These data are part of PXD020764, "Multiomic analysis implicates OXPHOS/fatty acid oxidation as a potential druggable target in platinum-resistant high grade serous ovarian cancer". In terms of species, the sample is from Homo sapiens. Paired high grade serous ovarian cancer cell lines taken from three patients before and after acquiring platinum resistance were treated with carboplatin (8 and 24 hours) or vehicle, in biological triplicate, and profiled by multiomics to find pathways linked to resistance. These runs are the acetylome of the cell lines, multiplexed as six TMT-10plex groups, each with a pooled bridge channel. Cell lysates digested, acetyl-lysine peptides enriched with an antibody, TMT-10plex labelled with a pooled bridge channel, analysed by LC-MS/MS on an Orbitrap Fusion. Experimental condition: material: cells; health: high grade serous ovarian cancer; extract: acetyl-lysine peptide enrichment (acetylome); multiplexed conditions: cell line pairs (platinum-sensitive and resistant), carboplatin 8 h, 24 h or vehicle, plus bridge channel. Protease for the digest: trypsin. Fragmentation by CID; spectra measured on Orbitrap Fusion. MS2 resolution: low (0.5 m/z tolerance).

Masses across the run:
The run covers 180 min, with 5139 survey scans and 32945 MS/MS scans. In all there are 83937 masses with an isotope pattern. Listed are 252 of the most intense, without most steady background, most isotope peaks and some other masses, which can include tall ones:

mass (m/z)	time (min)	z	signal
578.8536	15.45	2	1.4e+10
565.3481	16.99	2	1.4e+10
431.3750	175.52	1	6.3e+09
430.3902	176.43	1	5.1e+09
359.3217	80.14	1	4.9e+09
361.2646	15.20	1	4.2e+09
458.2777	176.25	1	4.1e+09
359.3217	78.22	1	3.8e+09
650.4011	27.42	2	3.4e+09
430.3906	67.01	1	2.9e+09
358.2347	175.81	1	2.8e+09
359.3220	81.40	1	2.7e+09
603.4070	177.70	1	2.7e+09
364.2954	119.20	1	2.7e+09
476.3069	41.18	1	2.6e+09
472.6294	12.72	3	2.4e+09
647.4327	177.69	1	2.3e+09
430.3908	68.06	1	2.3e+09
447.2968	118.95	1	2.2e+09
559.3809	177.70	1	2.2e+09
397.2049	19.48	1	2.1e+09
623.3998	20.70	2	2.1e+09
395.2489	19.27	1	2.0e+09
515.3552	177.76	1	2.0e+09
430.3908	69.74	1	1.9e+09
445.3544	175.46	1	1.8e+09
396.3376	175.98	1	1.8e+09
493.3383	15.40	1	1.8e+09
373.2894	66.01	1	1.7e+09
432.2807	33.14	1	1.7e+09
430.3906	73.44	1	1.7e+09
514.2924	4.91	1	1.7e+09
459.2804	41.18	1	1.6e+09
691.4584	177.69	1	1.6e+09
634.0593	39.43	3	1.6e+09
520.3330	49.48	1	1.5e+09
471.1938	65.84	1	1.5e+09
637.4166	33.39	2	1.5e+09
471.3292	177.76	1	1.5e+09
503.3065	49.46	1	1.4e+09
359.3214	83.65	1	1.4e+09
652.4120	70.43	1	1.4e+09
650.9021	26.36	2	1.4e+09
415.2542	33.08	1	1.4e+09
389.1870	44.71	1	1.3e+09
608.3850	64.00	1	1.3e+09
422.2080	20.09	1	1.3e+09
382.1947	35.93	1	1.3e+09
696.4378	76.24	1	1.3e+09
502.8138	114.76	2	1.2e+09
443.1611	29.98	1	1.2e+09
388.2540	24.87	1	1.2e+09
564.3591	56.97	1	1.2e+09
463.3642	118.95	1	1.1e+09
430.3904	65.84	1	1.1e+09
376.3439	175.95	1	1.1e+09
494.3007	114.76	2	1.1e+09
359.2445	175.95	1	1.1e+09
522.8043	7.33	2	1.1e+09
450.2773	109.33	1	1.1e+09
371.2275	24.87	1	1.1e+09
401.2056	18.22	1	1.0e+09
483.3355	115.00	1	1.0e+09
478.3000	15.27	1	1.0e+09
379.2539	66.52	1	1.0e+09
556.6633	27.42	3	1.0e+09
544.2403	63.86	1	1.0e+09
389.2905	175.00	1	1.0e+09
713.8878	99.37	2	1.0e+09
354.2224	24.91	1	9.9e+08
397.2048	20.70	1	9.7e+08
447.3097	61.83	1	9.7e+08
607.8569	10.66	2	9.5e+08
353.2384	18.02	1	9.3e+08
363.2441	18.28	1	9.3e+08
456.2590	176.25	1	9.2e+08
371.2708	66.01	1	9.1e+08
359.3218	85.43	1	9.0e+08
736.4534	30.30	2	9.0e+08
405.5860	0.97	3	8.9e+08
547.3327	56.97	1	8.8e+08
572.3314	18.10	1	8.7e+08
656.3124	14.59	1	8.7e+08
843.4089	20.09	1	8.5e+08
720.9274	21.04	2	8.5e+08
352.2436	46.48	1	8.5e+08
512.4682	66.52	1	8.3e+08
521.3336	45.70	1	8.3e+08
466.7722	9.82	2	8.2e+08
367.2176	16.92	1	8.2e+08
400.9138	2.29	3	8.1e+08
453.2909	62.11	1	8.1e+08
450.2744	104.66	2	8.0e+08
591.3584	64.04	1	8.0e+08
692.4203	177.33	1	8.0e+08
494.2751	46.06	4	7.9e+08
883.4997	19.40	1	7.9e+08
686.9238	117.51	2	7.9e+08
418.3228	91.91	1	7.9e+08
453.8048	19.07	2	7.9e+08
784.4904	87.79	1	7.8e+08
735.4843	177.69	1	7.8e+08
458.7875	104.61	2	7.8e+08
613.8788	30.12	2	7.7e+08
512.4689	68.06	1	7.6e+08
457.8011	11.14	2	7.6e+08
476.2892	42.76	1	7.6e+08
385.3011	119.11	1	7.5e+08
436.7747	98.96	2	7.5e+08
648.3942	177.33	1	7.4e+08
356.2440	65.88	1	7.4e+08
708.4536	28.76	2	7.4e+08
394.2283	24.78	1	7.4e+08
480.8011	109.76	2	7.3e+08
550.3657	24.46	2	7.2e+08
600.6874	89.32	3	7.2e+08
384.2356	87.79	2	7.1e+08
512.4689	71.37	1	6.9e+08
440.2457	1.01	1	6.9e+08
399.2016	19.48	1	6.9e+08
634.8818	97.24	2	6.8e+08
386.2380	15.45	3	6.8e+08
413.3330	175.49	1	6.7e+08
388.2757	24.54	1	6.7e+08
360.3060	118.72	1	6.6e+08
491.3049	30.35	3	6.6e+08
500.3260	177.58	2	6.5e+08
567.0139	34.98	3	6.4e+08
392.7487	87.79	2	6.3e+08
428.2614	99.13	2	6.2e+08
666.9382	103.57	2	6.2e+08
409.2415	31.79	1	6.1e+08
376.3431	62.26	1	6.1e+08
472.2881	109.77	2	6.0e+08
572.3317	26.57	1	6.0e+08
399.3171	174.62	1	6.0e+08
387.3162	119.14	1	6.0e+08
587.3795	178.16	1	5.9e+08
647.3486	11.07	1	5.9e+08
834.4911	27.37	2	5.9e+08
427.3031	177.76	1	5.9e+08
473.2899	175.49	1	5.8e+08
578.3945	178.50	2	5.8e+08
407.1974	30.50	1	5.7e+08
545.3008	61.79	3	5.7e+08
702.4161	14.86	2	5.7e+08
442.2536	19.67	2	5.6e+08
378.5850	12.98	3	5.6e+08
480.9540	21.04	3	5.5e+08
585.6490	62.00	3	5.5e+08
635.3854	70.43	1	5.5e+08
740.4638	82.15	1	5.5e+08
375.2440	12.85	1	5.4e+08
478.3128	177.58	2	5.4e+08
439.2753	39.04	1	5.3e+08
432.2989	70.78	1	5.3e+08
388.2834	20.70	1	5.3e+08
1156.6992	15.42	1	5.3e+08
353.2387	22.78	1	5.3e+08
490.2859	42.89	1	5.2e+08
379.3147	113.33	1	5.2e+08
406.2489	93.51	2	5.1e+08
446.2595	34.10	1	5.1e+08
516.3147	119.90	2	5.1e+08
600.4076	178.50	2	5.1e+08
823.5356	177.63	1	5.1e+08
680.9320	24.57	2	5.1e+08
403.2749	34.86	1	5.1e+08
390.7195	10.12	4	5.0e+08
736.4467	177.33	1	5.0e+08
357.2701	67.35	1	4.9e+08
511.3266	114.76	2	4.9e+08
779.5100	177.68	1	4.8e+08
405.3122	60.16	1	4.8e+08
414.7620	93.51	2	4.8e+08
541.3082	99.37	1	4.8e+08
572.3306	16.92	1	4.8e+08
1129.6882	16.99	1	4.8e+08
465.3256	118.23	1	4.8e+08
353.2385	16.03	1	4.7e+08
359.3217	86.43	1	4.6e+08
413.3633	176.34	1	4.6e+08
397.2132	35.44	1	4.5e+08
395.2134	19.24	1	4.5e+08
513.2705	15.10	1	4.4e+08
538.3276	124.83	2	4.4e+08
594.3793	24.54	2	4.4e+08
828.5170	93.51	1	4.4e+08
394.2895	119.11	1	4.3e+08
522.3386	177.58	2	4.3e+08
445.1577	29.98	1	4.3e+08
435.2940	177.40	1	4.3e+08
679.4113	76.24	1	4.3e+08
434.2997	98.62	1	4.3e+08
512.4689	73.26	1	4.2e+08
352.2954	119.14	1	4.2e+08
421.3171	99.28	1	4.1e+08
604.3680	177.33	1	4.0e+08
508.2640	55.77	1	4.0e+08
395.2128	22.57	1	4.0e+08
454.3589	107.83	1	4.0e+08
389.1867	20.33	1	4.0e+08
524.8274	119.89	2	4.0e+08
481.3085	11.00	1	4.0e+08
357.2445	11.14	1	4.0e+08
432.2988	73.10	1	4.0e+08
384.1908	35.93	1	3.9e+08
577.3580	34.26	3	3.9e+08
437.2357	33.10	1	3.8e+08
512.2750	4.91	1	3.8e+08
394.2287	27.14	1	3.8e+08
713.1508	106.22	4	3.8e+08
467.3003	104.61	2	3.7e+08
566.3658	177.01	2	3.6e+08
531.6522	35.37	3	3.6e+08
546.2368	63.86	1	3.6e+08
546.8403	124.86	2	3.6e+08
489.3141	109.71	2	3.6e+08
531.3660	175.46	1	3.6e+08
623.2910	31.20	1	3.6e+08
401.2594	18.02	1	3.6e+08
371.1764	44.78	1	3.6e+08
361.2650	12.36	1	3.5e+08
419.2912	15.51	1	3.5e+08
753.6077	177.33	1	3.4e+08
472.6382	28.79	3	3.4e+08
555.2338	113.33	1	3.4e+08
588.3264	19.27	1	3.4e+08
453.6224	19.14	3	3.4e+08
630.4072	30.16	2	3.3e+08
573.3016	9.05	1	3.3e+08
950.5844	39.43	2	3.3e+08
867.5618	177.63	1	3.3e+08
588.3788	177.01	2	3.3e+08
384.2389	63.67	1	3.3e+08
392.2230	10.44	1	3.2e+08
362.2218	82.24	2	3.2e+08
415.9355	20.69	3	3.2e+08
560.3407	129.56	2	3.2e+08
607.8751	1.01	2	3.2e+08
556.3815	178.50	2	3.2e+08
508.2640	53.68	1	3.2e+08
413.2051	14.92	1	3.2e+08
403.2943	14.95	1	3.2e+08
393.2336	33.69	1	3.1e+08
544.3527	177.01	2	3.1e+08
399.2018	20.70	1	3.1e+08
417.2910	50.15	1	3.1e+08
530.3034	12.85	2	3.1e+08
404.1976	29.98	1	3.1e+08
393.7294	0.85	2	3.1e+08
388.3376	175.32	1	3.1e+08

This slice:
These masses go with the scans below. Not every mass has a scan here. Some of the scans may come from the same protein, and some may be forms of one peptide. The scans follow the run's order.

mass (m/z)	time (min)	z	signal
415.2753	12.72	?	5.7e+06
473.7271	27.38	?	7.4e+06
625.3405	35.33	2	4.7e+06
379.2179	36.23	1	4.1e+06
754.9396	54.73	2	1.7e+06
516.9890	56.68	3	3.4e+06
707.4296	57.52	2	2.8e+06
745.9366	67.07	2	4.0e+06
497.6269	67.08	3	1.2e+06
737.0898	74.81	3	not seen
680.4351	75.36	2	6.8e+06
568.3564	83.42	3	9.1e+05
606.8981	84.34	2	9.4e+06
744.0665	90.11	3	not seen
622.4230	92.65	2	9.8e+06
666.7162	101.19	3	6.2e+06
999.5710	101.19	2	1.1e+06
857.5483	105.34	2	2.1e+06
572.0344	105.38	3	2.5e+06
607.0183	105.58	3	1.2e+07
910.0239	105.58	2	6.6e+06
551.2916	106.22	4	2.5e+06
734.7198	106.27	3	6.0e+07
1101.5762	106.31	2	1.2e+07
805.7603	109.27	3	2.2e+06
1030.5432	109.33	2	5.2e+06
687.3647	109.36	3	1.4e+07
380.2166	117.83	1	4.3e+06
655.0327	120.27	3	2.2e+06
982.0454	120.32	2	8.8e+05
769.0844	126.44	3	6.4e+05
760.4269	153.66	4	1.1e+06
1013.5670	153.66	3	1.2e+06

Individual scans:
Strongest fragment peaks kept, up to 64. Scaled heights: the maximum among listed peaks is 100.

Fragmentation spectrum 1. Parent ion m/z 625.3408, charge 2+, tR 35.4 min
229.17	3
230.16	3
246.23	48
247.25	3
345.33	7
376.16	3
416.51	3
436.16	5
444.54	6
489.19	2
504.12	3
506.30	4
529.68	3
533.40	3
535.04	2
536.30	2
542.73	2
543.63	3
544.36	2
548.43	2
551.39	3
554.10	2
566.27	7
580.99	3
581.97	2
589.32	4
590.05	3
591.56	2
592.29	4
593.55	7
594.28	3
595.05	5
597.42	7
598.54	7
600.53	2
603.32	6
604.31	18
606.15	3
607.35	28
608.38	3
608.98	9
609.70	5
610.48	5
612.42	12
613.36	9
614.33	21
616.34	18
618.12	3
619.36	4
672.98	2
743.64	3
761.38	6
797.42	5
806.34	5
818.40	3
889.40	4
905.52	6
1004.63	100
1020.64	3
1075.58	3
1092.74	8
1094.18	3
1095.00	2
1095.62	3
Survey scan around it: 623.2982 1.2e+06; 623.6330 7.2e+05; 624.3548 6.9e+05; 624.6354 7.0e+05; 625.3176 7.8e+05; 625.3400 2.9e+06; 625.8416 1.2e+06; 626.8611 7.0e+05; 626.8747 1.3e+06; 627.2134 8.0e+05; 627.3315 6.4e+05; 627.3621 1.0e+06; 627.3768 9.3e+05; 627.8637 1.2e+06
Assigned peaks:
246.23  y2+ +AR
489.19  y5+ +GAD
905.52  y8+ +VK(ac)F
345.33  b1+ +(tmt)-D
614.33  b3+ +VK(ac)
761.38  b4+ +F
818.40  b5+ +G
889.40  b6+ +A
1004.63  b7+ +D
1075.58  b8+ +A
229.17  y2-NH3+
619.36  y6-NH3+
597.42  b3-NH3+
616.34  p-H2O++
First choice: (tmt)-DVK(ac)FGADAR
Match probability: 0.99

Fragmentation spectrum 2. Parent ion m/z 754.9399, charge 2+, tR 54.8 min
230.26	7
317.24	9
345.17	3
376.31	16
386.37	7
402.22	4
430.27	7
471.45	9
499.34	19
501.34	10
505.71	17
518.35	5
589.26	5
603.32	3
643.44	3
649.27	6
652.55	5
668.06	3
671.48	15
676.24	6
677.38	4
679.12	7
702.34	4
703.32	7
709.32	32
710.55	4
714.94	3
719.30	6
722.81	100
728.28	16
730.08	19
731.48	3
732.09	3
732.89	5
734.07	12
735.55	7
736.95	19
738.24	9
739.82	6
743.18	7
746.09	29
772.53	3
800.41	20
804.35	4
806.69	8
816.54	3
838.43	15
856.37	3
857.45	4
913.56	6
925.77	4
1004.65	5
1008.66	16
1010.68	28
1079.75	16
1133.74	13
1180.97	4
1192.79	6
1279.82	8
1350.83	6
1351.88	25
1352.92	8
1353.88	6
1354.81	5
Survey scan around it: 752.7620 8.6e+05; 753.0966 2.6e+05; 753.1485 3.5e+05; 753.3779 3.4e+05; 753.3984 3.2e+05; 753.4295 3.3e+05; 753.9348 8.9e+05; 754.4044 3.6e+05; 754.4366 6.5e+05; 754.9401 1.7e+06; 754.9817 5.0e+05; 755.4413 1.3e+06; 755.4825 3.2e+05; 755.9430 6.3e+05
Assigned peaks:
376.31  y1+ +K(tmt)
652.55  y3+ +FE
709.32  y4+ +G
838.43  y5+ +E
1008.66  y6+ +K(ac)
1079.75  y7+ +A
1192.79  y8+ +I
317.24  b1+ +(tmt)-S
430.27  b2+ +I
501.34  b3+ +A
671.48  b4+ +K(ac)
800.41  b5+ +E
857.45  b6+ +G
1004.65  b7+ +F
1133.74  b8+ +E
402.22  a2+
643.44  a4+
772.53  a5+
746.09  p-H2O++
First choice: (tmt)-SIAK(ac)EGFEK(tmt)
Match probability: 0.99

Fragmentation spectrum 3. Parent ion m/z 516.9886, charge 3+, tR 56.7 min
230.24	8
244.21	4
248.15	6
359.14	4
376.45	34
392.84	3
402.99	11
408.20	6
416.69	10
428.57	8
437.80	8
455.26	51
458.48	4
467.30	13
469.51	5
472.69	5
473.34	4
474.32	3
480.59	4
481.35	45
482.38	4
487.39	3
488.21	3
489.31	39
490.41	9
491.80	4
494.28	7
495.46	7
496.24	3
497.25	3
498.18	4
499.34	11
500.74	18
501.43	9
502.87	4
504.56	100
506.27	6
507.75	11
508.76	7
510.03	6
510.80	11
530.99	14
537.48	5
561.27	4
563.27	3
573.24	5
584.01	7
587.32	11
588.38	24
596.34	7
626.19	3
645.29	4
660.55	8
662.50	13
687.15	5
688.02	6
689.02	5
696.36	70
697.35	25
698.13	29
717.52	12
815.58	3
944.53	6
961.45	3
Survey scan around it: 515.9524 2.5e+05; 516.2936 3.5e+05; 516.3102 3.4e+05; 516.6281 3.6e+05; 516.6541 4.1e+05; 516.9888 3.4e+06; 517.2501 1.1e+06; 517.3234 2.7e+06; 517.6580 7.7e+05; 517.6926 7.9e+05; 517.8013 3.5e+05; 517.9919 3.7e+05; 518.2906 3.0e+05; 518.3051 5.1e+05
Assigned peaks:
376.45  y1+ +K(tmt)
489.31  y2+ +L
588.38  y3+ +V
717.52  y4+ +E
662.50  b3+ +(tmt)-REF
416.69  b4++ +K(ac)
961.45  b5+ +E
481.35  b5++
530.99  b6++ +V
587.32  b7++ +L
487.39  a2+
490.41  y2+ iso1
First choice: (tmt)-REFK(ac)EVLK(tmt)
Match probability: 0.99

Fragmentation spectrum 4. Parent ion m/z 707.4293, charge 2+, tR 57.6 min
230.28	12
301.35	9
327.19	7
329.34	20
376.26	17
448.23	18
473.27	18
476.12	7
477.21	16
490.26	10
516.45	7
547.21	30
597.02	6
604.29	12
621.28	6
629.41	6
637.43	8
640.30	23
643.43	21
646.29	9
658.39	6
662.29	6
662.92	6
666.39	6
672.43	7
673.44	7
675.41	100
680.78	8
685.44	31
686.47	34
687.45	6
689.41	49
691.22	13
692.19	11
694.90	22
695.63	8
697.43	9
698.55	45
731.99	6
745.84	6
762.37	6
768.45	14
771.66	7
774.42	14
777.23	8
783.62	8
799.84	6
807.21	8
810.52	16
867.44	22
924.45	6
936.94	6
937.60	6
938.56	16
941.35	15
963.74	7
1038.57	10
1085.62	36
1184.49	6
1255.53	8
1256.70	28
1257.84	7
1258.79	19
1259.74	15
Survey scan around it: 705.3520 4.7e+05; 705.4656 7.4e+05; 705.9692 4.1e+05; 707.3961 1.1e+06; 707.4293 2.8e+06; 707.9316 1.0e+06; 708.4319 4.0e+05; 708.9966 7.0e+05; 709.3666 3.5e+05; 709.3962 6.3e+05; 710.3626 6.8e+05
Assigned peaks:
376.26  y1+ +K(tmt)
477.21  y2+ +T
640.30  y3+ +Y
810.52  y4+ +K(ac)
938.56  y5+ +Q
1085.62  y6+ +F
329.34  b1+ +(tmt)-V
604.29  b3+ +FQ
774.42  b4+ +K(ac)
937.60  b5+ +Y
1038.57  b6+ +T
301.35  a1+
448.23  a2+
698.55  p-H2O++
First choice: (tmt)-VFQK(ac)YTK(tmt)
Match probability: 0.99

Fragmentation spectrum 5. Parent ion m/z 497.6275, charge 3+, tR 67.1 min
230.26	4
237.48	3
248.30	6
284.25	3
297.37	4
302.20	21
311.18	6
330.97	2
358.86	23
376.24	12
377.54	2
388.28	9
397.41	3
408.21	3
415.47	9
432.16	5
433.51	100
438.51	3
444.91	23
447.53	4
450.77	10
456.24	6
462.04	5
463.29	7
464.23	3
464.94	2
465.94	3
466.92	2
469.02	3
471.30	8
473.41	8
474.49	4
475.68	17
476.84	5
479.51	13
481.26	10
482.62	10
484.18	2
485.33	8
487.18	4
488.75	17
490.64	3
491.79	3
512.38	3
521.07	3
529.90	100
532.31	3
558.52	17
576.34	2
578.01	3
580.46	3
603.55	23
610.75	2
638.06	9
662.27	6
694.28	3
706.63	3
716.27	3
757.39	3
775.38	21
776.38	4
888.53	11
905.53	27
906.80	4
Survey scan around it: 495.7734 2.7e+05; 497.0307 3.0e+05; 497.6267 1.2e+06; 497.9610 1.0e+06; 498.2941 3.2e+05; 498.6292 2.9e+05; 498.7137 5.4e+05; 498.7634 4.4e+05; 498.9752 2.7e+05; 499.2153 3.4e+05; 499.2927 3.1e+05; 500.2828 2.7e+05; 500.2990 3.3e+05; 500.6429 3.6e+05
Assigned peaks:
376.24  y1+ +K(tmt)
433.51  y2+ +G
603.55  y3+ +K(ac)
302.20  y3++
358.86  y4++ +L
415.47  y5++ +L
481.26  y6++ +M
662.27  b4+
775.38  b5+ +L
388.28  b5++
888.53  b6+ +L
444.91  b6++
529.90  b7++ +K(ac)
558.52  b8++ +G
776.38  b5+ iso1
First choice: (tmt)-DDAMLLK(ac)GK(tmt)
Match probability: 0.99

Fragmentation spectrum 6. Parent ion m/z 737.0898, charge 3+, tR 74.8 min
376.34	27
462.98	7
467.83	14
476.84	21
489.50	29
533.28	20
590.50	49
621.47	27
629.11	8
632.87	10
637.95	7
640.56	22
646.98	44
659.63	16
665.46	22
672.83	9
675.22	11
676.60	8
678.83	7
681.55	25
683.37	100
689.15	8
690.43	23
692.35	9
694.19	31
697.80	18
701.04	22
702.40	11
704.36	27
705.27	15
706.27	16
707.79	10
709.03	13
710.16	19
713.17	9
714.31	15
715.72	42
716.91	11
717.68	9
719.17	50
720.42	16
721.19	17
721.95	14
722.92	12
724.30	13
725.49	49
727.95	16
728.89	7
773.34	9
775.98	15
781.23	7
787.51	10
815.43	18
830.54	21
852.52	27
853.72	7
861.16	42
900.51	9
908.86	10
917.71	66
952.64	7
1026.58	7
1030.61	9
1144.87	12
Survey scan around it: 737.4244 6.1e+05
Assigned peaks:
376.34  y1+ +K(tmt)
489.50  y2+ +I
659.63  y3+ +K(ac)
830.54  y5+ +GN
1030.61  y7+ +LS
1144.87  y8+ +N
714.31  b4+
815.43  b5+ +T
952.64  b6+ +H
476.84  b6++
533.28  b7++ +L
590.50  b8++ +N
646.98  b9++ +L
690.43  b10++ +S
719.17  b11++ +G
775.98  b12++ +N
861.16  b13++ +K(ac)
689.15  y10-H2O++
637.95  b9-H2O++
681.55  b10-H2O++
917.71  y6+ or b14++
First choice: (tmt)-C(cam)PNLTHLNLSGNK(ac)IK(tmt)
Match probability: 0.99

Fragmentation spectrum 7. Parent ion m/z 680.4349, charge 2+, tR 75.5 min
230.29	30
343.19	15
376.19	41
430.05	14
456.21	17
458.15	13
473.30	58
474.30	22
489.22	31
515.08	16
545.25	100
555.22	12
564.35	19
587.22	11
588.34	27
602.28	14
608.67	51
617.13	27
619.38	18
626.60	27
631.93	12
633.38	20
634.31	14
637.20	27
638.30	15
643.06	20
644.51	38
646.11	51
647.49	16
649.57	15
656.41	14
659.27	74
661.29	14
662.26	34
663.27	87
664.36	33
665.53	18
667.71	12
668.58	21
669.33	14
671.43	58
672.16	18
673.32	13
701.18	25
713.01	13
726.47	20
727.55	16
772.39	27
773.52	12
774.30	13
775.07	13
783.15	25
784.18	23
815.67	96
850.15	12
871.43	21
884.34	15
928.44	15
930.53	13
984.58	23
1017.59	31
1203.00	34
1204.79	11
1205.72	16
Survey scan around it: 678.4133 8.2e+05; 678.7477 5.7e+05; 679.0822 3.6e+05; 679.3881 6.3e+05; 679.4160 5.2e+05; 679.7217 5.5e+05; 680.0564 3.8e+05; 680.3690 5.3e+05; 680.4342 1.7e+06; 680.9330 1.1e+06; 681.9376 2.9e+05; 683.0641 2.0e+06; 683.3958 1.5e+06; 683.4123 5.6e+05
Assigned peaks:
376.19  y1+ +K(tmt)
489.22  y2+ +L
588.34  y3+ +V
659.27  y4+ +A
815.67  y6+ +GV
930.53  y7+ +D
1017.59  y8+ +S
343.19  b1+ +(tmt)-L
430.05  b2+ +S
545.25  b3+ +D
602.28  b4+ +G
701.18  b5+ +V
772.39  b6+ +A
871.43  b7+ +V
984.58  b8+ +L
671.43  p-H2O++
773.52  b6+ iso1
First choice: (tmt)-LSDGVAVLK(tmt)
Match probability: 0.99

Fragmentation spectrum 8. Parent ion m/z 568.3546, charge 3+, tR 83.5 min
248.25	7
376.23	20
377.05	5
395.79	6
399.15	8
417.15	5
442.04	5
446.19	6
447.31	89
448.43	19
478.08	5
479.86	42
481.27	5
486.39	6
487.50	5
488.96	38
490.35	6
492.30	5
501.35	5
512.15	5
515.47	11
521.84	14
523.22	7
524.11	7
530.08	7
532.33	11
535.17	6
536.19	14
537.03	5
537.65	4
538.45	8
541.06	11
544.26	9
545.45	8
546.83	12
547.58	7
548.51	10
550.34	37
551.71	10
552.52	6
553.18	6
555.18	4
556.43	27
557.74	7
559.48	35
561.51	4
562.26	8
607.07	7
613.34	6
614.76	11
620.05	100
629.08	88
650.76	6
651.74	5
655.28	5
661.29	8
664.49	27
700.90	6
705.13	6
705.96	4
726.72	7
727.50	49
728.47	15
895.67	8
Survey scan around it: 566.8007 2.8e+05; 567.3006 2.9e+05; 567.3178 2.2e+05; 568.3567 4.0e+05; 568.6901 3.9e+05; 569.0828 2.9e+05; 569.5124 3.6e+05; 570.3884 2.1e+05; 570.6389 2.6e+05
Assigned peaks:
376.23  y1+ +K(tmt)
447.31  y2+ +A
488.96  y7++
727.50  b4+
895.67  b6+ +PA
521.84  b7++ +M(ox)
629.08  b9++ +TI
664.49  b10++ +A
620.05  b9-H2O++
377.05  y1+ iso1
728.47  b4+ iso1
First choice: (tmt)-TLK(ac)IPAM(ox)TIAK(tmt)
Match probability: 0.70
Also possible: another sequence or form (prob. 0.30)

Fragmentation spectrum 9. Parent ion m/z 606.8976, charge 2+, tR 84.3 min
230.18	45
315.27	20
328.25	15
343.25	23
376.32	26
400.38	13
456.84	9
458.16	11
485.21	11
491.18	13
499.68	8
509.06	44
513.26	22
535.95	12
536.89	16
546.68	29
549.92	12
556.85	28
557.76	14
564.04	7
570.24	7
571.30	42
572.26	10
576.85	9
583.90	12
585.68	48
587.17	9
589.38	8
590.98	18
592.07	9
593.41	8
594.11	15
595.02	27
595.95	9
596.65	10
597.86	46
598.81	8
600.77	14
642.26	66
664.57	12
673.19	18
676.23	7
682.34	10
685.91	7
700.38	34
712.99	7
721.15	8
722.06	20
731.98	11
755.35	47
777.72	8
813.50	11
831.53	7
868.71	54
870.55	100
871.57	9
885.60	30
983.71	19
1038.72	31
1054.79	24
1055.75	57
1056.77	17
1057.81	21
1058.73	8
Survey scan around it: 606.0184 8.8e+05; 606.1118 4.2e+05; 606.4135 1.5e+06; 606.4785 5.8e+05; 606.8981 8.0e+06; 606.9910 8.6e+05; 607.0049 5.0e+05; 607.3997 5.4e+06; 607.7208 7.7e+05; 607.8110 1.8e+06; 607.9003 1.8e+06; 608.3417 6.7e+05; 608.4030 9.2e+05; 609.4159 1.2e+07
Assigned peaks:
458.16  y3+ +IK(ac)R
571.30  y4+ +I
700.38  y5+ +E
813.50  y6+ +I
870.55  y7+ +G
343.25  b1+ +(tmt)-I
400.38  b2+ +G
513.26  b3+ +I
642.26  b4+ +E
755.35  b5+ +I
868.71  b6+ +I
1038.72  b7+ +K(ac)
682.34  y5-H2O+
315.27  a1+
485.21  a3+
597.86  p-H2O++
572.26  y4+ iso1
871.57  y7+ iso1
First choice: (tmt)-IGIEIIK(ac)R
Match probability: 0.99

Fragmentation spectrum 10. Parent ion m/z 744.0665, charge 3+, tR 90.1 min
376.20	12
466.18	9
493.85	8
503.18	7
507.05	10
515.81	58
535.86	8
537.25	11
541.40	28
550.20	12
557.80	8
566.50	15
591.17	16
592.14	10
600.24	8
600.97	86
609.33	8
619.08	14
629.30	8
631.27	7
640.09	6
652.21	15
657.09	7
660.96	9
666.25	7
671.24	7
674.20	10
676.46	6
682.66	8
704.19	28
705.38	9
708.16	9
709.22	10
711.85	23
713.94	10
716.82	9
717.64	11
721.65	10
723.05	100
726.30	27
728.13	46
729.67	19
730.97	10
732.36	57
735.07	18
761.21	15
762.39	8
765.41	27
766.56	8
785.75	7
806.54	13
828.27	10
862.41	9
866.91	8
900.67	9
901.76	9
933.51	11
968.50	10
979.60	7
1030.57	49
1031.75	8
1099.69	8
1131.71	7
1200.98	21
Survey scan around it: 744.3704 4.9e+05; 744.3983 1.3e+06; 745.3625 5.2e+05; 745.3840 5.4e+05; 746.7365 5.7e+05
Assigned peaks:
376.20  y1+ +K(tmt)
862.41  y5+
933.51  y6+ +A
1030.57  y7+ +P
515.81  y7++
1131.71  y8+ +T
566.50  y8++
666.25  y10++ +SL
503.18  b2+ +(tmt)-C(cam)I
600.24  b3+ +P
671.24  b4+ +A
1099.69  b8+
550.20  b8++
600.97  b9++ +T
806.54  b13++
968.50  b7-H2O+
541.40  b8-H2O++
1031.75  y7+ iso1
First choice: (tmt)-C(cam)IPALDSLTPANEDQK(tmt)
Match probability: 0.99

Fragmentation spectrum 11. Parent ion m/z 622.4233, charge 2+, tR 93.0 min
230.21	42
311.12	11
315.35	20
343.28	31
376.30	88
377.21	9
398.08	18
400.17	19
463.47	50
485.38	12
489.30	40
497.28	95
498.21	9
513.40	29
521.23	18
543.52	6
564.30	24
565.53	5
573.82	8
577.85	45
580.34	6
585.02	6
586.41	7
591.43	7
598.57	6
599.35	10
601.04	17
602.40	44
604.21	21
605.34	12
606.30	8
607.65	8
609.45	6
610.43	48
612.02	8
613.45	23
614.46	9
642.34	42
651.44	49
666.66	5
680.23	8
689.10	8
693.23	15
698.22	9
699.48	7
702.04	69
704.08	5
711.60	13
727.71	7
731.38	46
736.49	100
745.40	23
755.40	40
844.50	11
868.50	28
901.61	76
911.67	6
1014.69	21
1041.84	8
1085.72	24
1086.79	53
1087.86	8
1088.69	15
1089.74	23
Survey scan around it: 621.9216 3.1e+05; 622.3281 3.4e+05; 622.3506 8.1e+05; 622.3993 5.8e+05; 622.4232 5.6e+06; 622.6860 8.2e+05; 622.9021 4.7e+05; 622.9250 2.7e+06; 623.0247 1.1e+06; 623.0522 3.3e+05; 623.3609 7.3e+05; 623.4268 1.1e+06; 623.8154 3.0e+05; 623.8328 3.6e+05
Relative to scan 9, the neutral mass is about 31.05 Da heavier. Shared peaks include that scan's b1+, b2+, b3+, b4+, b5+ and b6+. Moved by the same mass: that scan's y3+ to 489.30 (y2+ here), y4+ to 602.40 (y3+ here), y5+ to 731.38 (y4+ here), y6+ to 844.50 (y5+ here), y7+ to 901.61 (y6+ here).
Assigned peaks:
376.30  y1+ +K(tmt)
489.30  y2+ +I
602.40  y3+ +I
731.38  y4+ +E
844.50  y5+ +I
901.61  y6+ +G
343.28  b1+ +(tmt)-I
400.17  b2+ +G
513.40  b3+ +I
642.34  b4+ +E
755.40  b5+ +I
868.50  b6+ +I
315.35  a1+
485.38  a3+
613.45  p-H2O++
377.21  y1+ iso1
First choice: (tmt)-IGIEIIK(tmt)
Match probability: 0.99

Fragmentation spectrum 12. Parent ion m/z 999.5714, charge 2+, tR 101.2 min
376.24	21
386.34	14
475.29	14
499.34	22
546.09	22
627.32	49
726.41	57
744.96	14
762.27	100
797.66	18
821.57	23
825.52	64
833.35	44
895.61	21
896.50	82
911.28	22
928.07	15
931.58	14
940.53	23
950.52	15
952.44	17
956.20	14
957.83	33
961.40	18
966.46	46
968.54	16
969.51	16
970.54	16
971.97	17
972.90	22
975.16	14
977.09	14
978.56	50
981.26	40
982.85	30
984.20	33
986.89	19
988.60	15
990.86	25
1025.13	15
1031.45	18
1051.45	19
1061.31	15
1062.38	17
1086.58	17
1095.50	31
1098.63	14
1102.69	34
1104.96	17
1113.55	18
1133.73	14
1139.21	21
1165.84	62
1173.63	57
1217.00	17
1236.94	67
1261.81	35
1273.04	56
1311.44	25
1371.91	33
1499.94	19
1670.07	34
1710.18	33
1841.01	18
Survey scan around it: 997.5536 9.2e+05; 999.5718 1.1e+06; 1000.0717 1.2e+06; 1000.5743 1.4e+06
Assigned peaks:
762.27  y7+
833.35  y8+ +A
1102.69  y10+ +VK(ac)
1173.63  y11+ +A
1273.04  y12+ +V
1371.91  y13+ +V
1499.94  y14+ +Q
1670.07  y16+ +GL
386.34  b2+ +(tmt)-VG
499.34  b3+ +L
627.32  b4+ +Q
726.41  b5+ +V
825.52  b6+ +V
896.50  b7+ +A
1165.84  b9+ +VK(ac)
1236.94  b10+ +A
1710.18  b15+
797.66  a6+
990.86  p-H2O++
First choice: (tmt)-VGLQVVAVK(ac)APGFGDNR
Match probability: 0.99

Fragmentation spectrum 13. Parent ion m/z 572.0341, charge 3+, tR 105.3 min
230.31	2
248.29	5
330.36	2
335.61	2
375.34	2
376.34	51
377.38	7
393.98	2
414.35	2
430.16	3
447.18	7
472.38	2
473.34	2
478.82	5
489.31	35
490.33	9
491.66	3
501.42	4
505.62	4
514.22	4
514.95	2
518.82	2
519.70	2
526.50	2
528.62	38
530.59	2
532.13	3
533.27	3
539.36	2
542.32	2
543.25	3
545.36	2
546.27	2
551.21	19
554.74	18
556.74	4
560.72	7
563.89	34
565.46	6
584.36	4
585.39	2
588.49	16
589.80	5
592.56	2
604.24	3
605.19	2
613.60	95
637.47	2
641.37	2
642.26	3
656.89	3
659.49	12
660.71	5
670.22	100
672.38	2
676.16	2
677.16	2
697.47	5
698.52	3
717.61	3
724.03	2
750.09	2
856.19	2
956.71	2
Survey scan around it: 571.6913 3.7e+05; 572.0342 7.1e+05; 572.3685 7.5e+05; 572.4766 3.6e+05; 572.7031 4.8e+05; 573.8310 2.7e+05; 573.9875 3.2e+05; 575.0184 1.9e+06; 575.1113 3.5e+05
Against scan 7, the neutral mass is about 354.23 Da heavier. Recurring here: that scan's y1+, y2+, y3+ and y4+. Moved by the same mass: that scan's b1+ to 697.47 (b4+ here).
Assigned peaks:
376.34  y1+ +K(tmt)
489.31  y2+ +L
588.49  y3+ +V
659.49  y4+ +A
584.36  b3+ +(tmt)-LAK(ac)
697.47  b4+ +L
478.82  b7++ +SDG
528.62  b8++ +V
563.89  b9++ +A
613.60  b10++ +V
670.22  b11++ +L
554.74  b9-H2O++
377.38  y1+ iso1
490.33  y2+ iso1
698.52  b4+ iso1
First choice: (tmt)-LAK(ac)LSDGVAVLK(tmt)
Match probability: 0.99

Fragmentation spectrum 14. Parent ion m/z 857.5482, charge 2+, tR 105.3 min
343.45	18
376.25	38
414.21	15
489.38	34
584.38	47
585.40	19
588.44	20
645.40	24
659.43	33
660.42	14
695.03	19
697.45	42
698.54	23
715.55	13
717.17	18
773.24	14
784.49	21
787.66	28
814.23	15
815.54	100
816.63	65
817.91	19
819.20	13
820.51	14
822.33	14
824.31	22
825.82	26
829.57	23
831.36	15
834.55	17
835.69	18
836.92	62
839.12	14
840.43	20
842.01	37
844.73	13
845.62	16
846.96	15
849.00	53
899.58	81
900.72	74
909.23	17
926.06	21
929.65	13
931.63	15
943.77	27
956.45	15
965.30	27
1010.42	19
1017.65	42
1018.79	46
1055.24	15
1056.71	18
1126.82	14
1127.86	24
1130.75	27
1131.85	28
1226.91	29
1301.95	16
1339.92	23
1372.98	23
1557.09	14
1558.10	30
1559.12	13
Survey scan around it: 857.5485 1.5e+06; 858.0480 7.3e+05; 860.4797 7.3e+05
The same neutral mass as scan 13, in a different charge state and at about the same time. Shared peaks include scan 13's b3+, b4+, y1+, y2+, y3+ and y4+.
Assigned peaks:
376.25  y1+ +K(tmt)
489.38  y2+ +L
588.44  y3+ +V
659.43  y4+ +A
815.54  y6+ +GV
1017.65  y8+ +SD
1130.75  y9+ +L
414.21  b2+ +(tmt)-LA
584.38  b3+ +K(ac)
697.45  b4+ +L
784.49  b5+ +S
899.58  b6+ +D
956.45  b7+ +G
849.00  p-H2O++
585.40  b3+ iso1
660.42  y4+ iso1
698.54  b4+ iso1
816.63  y6+ iso1
First choice: (tmt)-LAK(ac)LSDGVAVLK(tmt)
Match probability: 0.99

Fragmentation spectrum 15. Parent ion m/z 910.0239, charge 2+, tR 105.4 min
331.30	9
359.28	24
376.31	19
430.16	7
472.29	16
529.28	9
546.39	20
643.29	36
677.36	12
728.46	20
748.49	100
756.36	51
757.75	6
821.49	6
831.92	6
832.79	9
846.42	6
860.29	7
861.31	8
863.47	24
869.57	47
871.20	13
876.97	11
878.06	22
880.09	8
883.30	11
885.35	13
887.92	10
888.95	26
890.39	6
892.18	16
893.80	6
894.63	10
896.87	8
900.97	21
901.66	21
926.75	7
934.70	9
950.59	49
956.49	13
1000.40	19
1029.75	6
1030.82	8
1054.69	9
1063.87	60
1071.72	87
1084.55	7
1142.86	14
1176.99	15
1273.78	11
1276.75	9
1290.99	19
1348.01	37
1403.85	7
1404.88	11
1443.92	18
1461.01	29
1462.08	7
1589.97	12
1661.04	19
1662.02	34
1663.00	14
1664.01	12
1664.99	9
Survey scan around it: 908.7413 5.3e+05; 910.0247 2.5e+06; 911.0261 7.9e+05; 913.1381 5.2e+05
Assigned peaks:
376.31  y1+ +K(tmt)
546.39  y2+ +K(ac)
677.36  y3+ +M
748.49  y4+ +A
863.47  y5+ +D
950.59  y6+ +S
1063.87  y7+ +I
1290.99  y9+ +NI
1348.01  y10+ +G
1461.01  y11+ +I
359.28  b1+ +(tmt)-E
472.29  b2+ +I
529.28  b3+ +G
643.29  b4+ +N
756.36  b5+ +I
869.57  b6+ +I
956.49  b7+ +S
1071.72  b8+ +D
1142.86  b9+ +A
1273.78  b10+ +M
1443.92  b11+ +K(ac)
846.42  y5-NH3+
1054.69  b8-NH3+
331.30  a1+
728.46  a5+
900.97  p-H2O++
1462.08  y11+ iso1
First choice: (tmt)-EIGNIISDAMK(ac)K(tmt)
Match probability: 0.99

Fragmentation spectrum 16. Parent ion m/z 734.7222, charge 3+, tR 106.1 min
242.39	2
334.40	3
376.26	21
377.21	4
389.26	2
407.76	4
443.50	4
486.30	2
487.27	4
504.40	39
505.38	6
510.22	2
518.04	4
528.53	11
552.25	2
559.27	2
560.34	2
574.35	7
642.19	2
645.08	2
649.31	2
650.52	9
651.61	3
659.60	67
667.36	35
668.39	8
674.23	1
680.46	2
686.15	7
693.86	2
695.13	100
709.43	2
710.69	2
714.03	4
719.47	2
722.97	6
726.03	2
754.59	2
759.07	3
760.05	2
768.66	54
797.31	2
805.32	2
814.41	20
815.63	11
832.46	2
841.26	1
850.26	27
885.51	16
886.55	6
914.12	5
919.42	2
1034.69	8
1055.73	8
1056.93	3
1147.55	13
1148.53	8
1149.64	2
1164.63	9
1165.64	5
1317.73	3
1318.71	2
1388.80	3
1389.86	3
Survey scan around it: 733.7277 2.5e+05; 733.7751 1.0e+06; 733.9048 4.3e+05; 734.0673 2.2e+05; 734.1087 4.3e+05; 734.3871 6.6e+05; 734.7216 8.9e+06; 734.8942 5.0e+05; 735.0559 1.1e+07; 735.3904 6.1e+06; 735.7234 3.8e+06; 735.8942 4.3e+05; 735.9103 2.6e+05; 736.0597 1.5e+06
Assigned peaks:
376.26  y1+ +K(tmt)
504.40  y2+ +Q
667.36  y3+ +Y
334.40  y3++
814.41  y4+ +F
407.76  y4++
885.51  y5+ +A
443.50  y5++
1055.73  y6+ +K(ac)
528.53  y6++
559.27  b3+ +(tmt)-SEI
805.32  b5+ +DM
919.42  b6+ +N
1147.55  b8+ +DI
574.35  b8++
1317.73  b9+ +K(ac)
659.60  b9++
1388.80  b10+ +A
695.13  b10++
768.66  b11++ +F
850.26  b12++ +Y
914.12  b13++ +Q
486.30  y2-H2O+
487.27  y2-NH3+
650.52  b9-H2O++
377.21  y1+ iso1
505.38  y2+ iso1
668.39  y3+ iso1
886.55  y5+ iso1
1056.93  y6+ iso1
1148.53  b8+ iso1
1318.71  b9+ iso1
1389.86  b10+ iso1
First choice: (tmt)-SEIDMNDIK(ac)AFYQK(tmt)
Match probability: 0.99

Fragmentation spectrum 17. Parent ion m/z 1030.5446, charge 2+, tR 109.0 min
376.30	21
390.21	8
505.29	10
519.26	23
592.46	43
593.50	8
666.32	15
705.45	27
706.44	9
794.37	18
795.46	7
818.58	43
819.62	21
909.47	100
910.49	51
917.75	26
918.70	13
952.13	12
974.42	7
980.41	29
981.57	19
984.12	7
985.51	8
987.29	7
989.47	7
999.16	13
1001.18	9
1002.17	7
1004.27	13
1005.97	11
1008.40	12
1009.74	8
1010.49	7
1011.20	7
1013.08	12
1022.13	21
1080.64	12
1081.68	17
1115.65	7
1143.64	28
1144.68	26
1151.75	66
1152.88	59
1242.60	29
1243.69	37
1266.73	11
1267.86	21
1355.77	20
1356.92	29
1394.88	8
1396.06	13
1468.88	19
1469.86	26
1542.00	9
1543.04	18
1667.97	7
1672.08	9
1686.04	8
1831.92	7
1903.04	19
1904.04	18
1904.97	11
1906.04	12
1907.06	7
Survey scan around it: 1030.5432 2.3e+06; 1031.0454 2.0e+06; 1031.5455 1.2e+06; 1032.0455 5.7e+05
Assigned peaks:
376.30  y1+ +K(tmt)
505.29  y2+ +E
592.46  y3+ +S
705.45  y4+ +L
818.58  y5+ +L
917.75  y6+ +V
1080.64  y7+ +Y
1151.75  y8+ +A
1266.73  y9+ +D
1394.88  y10+ +Q
1542.00  y11+ +F
390.21  b1+ +(tmt)-C(cam)
519.26  b2+ +E
666.32  b3+ +F
794.37  b4+ +Q
909.47  b5+ +D
980.41  b6+ +A
1143.64  b7+ +Y
1242.60  b8+ +V
1355.77  b9+ +L
1468.88  b10+ +L
1667.97  b12-NH3+
1115.65  a7+
593.50  y3+ iso1
706.44  y4+ iso1
795.46  b4+ iso1
819.62  y5+ iso1
910.49  b5+ iso1
918.70  y6+ iso1
981.57  b6+ iso1
1152.88  y8+ iso1
First choice: (tmt)-C(cam)EFQDAYVLLSEK(tmt)
Match probability: 0.99

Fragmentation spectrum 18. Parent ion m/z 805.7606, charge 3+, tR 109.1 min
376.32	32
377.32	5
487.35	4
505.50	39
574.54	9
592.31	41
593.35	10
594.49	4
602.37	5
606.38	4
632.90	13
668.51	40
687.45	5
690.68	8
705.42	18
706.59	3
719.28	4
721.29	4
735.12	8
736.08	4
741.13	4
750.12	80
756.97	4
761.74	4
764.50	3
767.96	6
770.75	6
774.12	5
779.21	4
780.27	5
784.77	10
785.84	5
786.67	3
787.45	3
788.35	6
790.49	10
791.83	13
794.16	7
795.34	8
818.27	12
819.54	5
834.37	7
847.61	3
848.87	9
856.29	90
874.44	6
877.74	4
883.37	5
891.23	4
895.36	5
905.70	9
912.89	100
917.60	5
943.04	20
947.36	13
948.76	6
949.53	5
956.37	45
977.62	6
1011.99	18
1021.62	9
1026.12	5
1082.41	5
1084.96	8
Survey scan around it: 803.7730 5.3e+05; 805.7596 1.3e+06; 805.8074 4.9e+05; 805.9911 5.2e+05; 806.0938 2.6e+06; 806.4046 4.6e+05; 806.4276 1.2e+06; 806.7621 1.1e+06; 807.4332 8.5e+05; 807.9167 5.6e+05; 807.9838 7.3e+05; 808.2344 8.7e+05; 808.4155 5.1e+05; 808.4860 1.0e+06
Against scan 17, this peptide measures about 355.19 Da heavier. Recurring here: that scan's y1+, y2+, y3+, y4+ and y6+. Moved by the same mass: that scan's b2+ to 874.44 (b5+ here), b3+ to 1021.62 (b6+ here).
Assigned peaks:
376.32  y1+ +K(tmt)
505.50  y2+ +E
592.31  y3+ +S
705.42  y4+ +L
917.60  y6+ +VL
874.44  b5+
1021.62  b6+ +F
632.90  b8++ +QD
668.51  b9++ +A
750.12  b10++ +Y
856.29  b12++ +VL
912.89  b13++ +L
956.37  b14++ +S
487.35  y2-H2O+
687.45  y4-H2O+
790.49  b11-H2O++
947.36  b14-H2O++ or b14-NH3++
1011.99  b15-NH3++ or b15-H2O++
377.32  y1+ iso1
593.35  y3+ iso1
706.59  y4+ iso1
First choice: (tmt)-GQK(ac)C(cam)EFQDAYVLLSEK(tmt)
Match probability: 0.99

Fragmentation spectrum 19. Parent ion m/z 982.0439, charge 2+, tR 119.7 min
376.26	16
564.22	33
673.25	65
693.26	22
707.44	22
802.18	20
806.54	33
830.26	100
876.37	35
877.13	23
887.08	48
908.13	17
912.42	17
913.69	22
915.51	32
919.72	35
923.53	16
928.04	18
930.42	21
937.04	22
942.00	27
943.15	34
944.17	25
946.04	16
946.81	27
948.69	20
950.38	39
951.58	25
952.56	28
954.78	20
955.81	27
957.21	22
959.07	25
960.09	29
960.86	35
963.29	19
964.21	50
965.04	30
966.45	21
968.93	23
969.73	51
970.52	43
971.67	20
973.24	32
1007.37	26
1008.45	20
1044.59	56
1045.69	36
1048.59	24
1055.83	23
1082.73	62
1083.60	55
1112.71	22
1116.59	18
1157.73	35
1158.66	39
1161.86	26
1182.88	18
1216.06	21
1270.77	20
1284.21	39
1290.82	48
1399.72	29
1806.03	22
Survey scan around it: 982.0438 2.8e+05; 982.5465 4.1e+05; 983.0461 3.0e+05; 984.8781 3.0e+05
Assigned peaks:
376.26  y1+ +K(tmt)
564.22  y3+ +GM
693.26  y4+ +E
806.54  y5+ +I
919.72  y6+ +I
1048.59  y7+ +E
1161.86  y8+ +L
1290.82  y9+ +E
673.25  b4+
915.51  b6+ +EL
1044.59  b7+ +E
1157.73  b8+ +I
1270.77  b9+ +I
1399.72  b10+ +E
973.24  p-H2O++
1045.69  b7+ iso1
First choice: (tmt)-TLNDELEIIEGMK(tmt)
Match probability: 0.99

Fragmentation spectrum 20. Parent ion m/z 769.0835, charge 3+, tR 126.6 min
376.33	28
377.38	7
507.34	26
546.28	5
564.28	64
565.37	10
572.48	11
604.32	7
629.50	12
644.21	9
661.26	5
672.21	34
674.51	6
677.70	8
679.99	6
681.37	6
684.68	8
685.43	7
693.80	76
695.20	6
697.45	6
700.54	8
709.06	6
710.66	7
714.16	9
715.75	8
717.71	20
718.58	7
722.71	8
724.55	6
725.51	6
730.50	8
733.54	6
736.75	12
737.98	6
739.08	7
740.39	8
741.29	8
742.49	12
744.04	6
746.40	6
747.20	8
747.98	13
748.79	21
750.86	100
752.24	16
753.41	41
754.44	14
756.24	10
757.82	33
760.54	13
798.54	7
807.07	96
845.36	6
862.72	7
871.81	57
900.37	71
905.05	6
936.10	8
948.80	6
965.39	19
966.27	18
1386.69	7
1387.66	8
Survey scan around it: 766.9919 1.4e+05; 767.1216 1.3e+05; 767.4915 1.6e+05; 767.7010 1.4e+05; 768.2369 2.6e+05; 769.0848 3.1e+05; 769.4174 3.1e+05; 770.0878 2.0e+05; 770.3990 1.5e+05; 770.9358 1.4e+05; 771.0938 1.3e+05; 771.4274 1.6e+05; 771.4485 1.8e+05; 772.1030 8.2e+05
Compared with scan 19, this peptide measures about 342.16 Da heavier. Shared peaks include scan 19's y1+ and y3+. Shifted by that mass: scan 19's b7+ to 1386.69 (b10+ here).
Assigned peaks:
376.33  y1+ +K(tmt)
507.34  y2+ +M
564.28  y3+ +G
760.54  y11++
629.50  b9++
1386.69  b10+ +E
693.80  b10++
750.86  b11++ +I
807.07  b12++ +I
871.81  b13++ +E
965.39  b15++ +GM
546.28  y3-H2O+
572.48  b3+ or y8-H2O++
900.37  b14++ or b6+
377.38  y1+ iso1
565.37  y3+ iso1
First choice: (tmt)-DGK(ac)TLNDELEIIEGMK(tmt)
Match probability: 0.99

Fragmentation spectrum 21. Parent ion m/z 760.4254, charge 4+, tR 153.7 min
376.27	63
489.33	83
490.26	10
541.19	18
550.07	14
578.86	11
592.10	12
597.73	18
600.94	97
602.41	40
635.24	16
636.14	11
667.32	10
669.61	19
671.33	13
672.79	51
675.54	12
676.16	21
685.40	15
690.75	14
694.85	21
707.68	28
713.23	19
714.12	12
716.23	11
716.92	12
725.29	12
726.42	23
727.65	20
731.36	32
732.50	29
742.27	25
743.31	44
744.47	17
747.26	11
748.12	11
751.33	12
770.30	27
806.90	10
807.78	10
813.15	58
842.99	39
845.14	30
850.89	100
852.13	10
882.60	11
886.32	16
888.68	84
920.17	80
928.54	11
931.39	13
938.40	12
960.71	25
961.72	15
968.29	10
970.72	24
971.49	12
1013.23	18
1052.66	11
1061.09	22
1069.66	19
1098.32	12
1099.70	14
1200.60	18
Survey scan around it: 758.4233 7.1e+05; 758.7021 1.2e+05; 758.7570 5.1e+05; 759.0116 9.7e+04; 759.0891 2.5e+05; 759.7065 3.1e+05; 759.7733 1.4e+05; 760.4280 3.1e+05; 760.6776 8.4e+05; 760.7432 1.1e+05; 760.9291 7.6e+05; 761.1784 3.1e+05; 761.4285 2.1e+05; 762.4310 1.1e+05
Against scan 10, the neutral mass is about 808.49 Da heavier. The peaks in common include that scan's b4+, b8+, b9++ and y1+. Shifted by that mass, divided by the ion's charge: that scan's y7++ to 920.17 (y14++ here), y8++ to 970.72 (y15++ here).
Assigned peaks:
376.27  y1+ +K(tmt)
489.33  y2+ +I
602.41  y3+ +I
731.36  y4+ +E
920.17  y14++
970.72  y15++ +T
671.33  b4+
1099.70  b8+
1200.60  b9+ +T
600.94  b9++
1013.23  b16++
1069.66  b17++ +I
1098.32  b18++ +G
490.26  y2+ iso1
First choice: (tmt)-C(cam)IPALDSLTPANEDQK(ac)IGIEIIK(tmt)
Match probability: 0.99

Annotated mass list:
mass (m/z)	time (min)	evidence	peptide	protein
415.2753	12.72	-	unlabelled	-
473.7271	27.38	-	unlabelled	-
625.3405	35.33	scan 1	(tmt)-DVK(ac)FGADAR	HSPD1
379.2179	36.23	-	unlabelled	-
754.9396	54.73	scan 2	(tmt)-SIAK(ac)EGFEK(tmt)	HSPD1
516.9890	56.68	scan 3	(tmt)-REFK(ac)EVLK(tmt)	UBE2K
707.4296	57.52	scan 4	(tmt)-VFQK(ac)YTK(tmt)	ANXA1
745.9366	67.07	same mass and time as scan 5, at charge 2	(tmt)-DDAMLLK(ac)GK(tmt)	HSPD1
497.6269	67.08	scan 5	(tmt)-DDAMLLK(ac)GK(tmt)	HSPD1
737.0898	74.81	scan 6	(tmt)-C(cam)PNLTHLNLSGNK(ac)IK(tmt)	ANP32A
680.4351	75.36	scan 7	(tmt)-LSDGVAVLK(tmt)	HSPD1
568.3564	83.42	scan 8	(tmt)-TLK(ac)IPAM(ox)TIAK(tmt) (uncertain)	HSPD1, if the peptide is right
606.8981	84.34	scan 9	(tmt)-IGIEIIK(ac)R	HSPD1
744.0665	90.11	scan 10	(tmt)-C(cam)IPALDSLTPANEDQK(tmt)	HSPD1
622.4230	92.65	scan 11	(tmt)-IGIEIIK(tmt)	HSPD1
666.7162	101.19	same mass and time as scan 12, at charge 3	(tmt)-VGLQVVAVK(ac)APGFGDNR	HSPD1
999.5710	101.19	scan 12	(tmt)-VGLQVVAVK(ac)APGFGDNR	HSPD1
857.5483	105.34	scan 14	(tmt)-LAK(ac)LSDGVAVLK(tmt)	HSPD1
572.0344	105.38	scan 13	(tmt)-LAK(ac)LSDGVAVLK(tmt)	HSPD1
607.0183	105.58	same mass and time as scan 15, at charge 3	(tmt)-EIGNIISDAMK(ac)K(tmt)	HSPD1
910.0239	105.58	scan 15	(tmt)-EIGNIISDAMK(ac)K(tmt)	HSPD1
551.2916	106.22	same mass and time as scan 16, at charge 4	(tmt)-SEIDMNDIK(ac)AFYQK(tmt)	ANXA1
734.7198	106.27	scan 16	(tmt)-SEIDMNDIK(ac)AFYQK(tmt)	ANXA1
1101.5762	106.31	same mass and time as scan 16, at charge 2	(tmt)-SEIDMNDIK(ac)AFYQK(tmt)	ANXA1
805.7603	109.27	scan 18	(tmt)-GQK(ac)C(cam)EFQDAYVLLSEK(tmt)	HSPD1
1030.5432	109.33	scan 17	(tmt)-C(cam)EFQDAYVLLSEK(tmt)	HSPD1
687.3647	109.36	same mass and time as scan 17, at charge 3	(tmt)-C(cam)EFQDAYVLLSEK(tmt)	HSPD1
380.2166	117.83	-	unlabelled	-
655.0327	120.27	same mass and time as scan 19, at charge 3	(tmt)-TLNDELEIIEGMK(tmt)	HSPD1
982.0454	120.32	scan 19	(tmt)-TLNDELEIIEGMK(tmt)	HSPD1
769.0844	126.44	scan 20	(tmt)-DGK(ac)TLNDELEIIEGMK(tmt)	HSPD1
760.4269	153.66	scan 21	(tmt)-C(cam)IPALDSLTPANEDQK(ac)IGIEIIK(tmt)	HSPD1
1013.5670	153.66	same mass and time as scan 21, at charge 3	(tmt)-C(cam)IPALDSLTPANEDQK(ac)IGIEIIK(tmt)	HSPD1

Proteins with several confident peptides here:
- Scans 1, 2, 5, 7, 9, 10, 11, 12, 13, 14, 15, 17, 18, 19, 20 and 21: 15 peptides of 60 kDa heat shock protein, mitochondrial (HSPD1, P10809). These scans cover residues 29-37, 122-130, 181-192, 203-218, 234-249, 293-309, 353-361, 394-405 and 447-470 of its 573 residues. Scan 8 may belong here too.
- Scans 4 and 16: 2 peptides of Annexin A1 (ANXA1, P04083). These scans cover residues 236-242 and 304-317 of its 346 residues.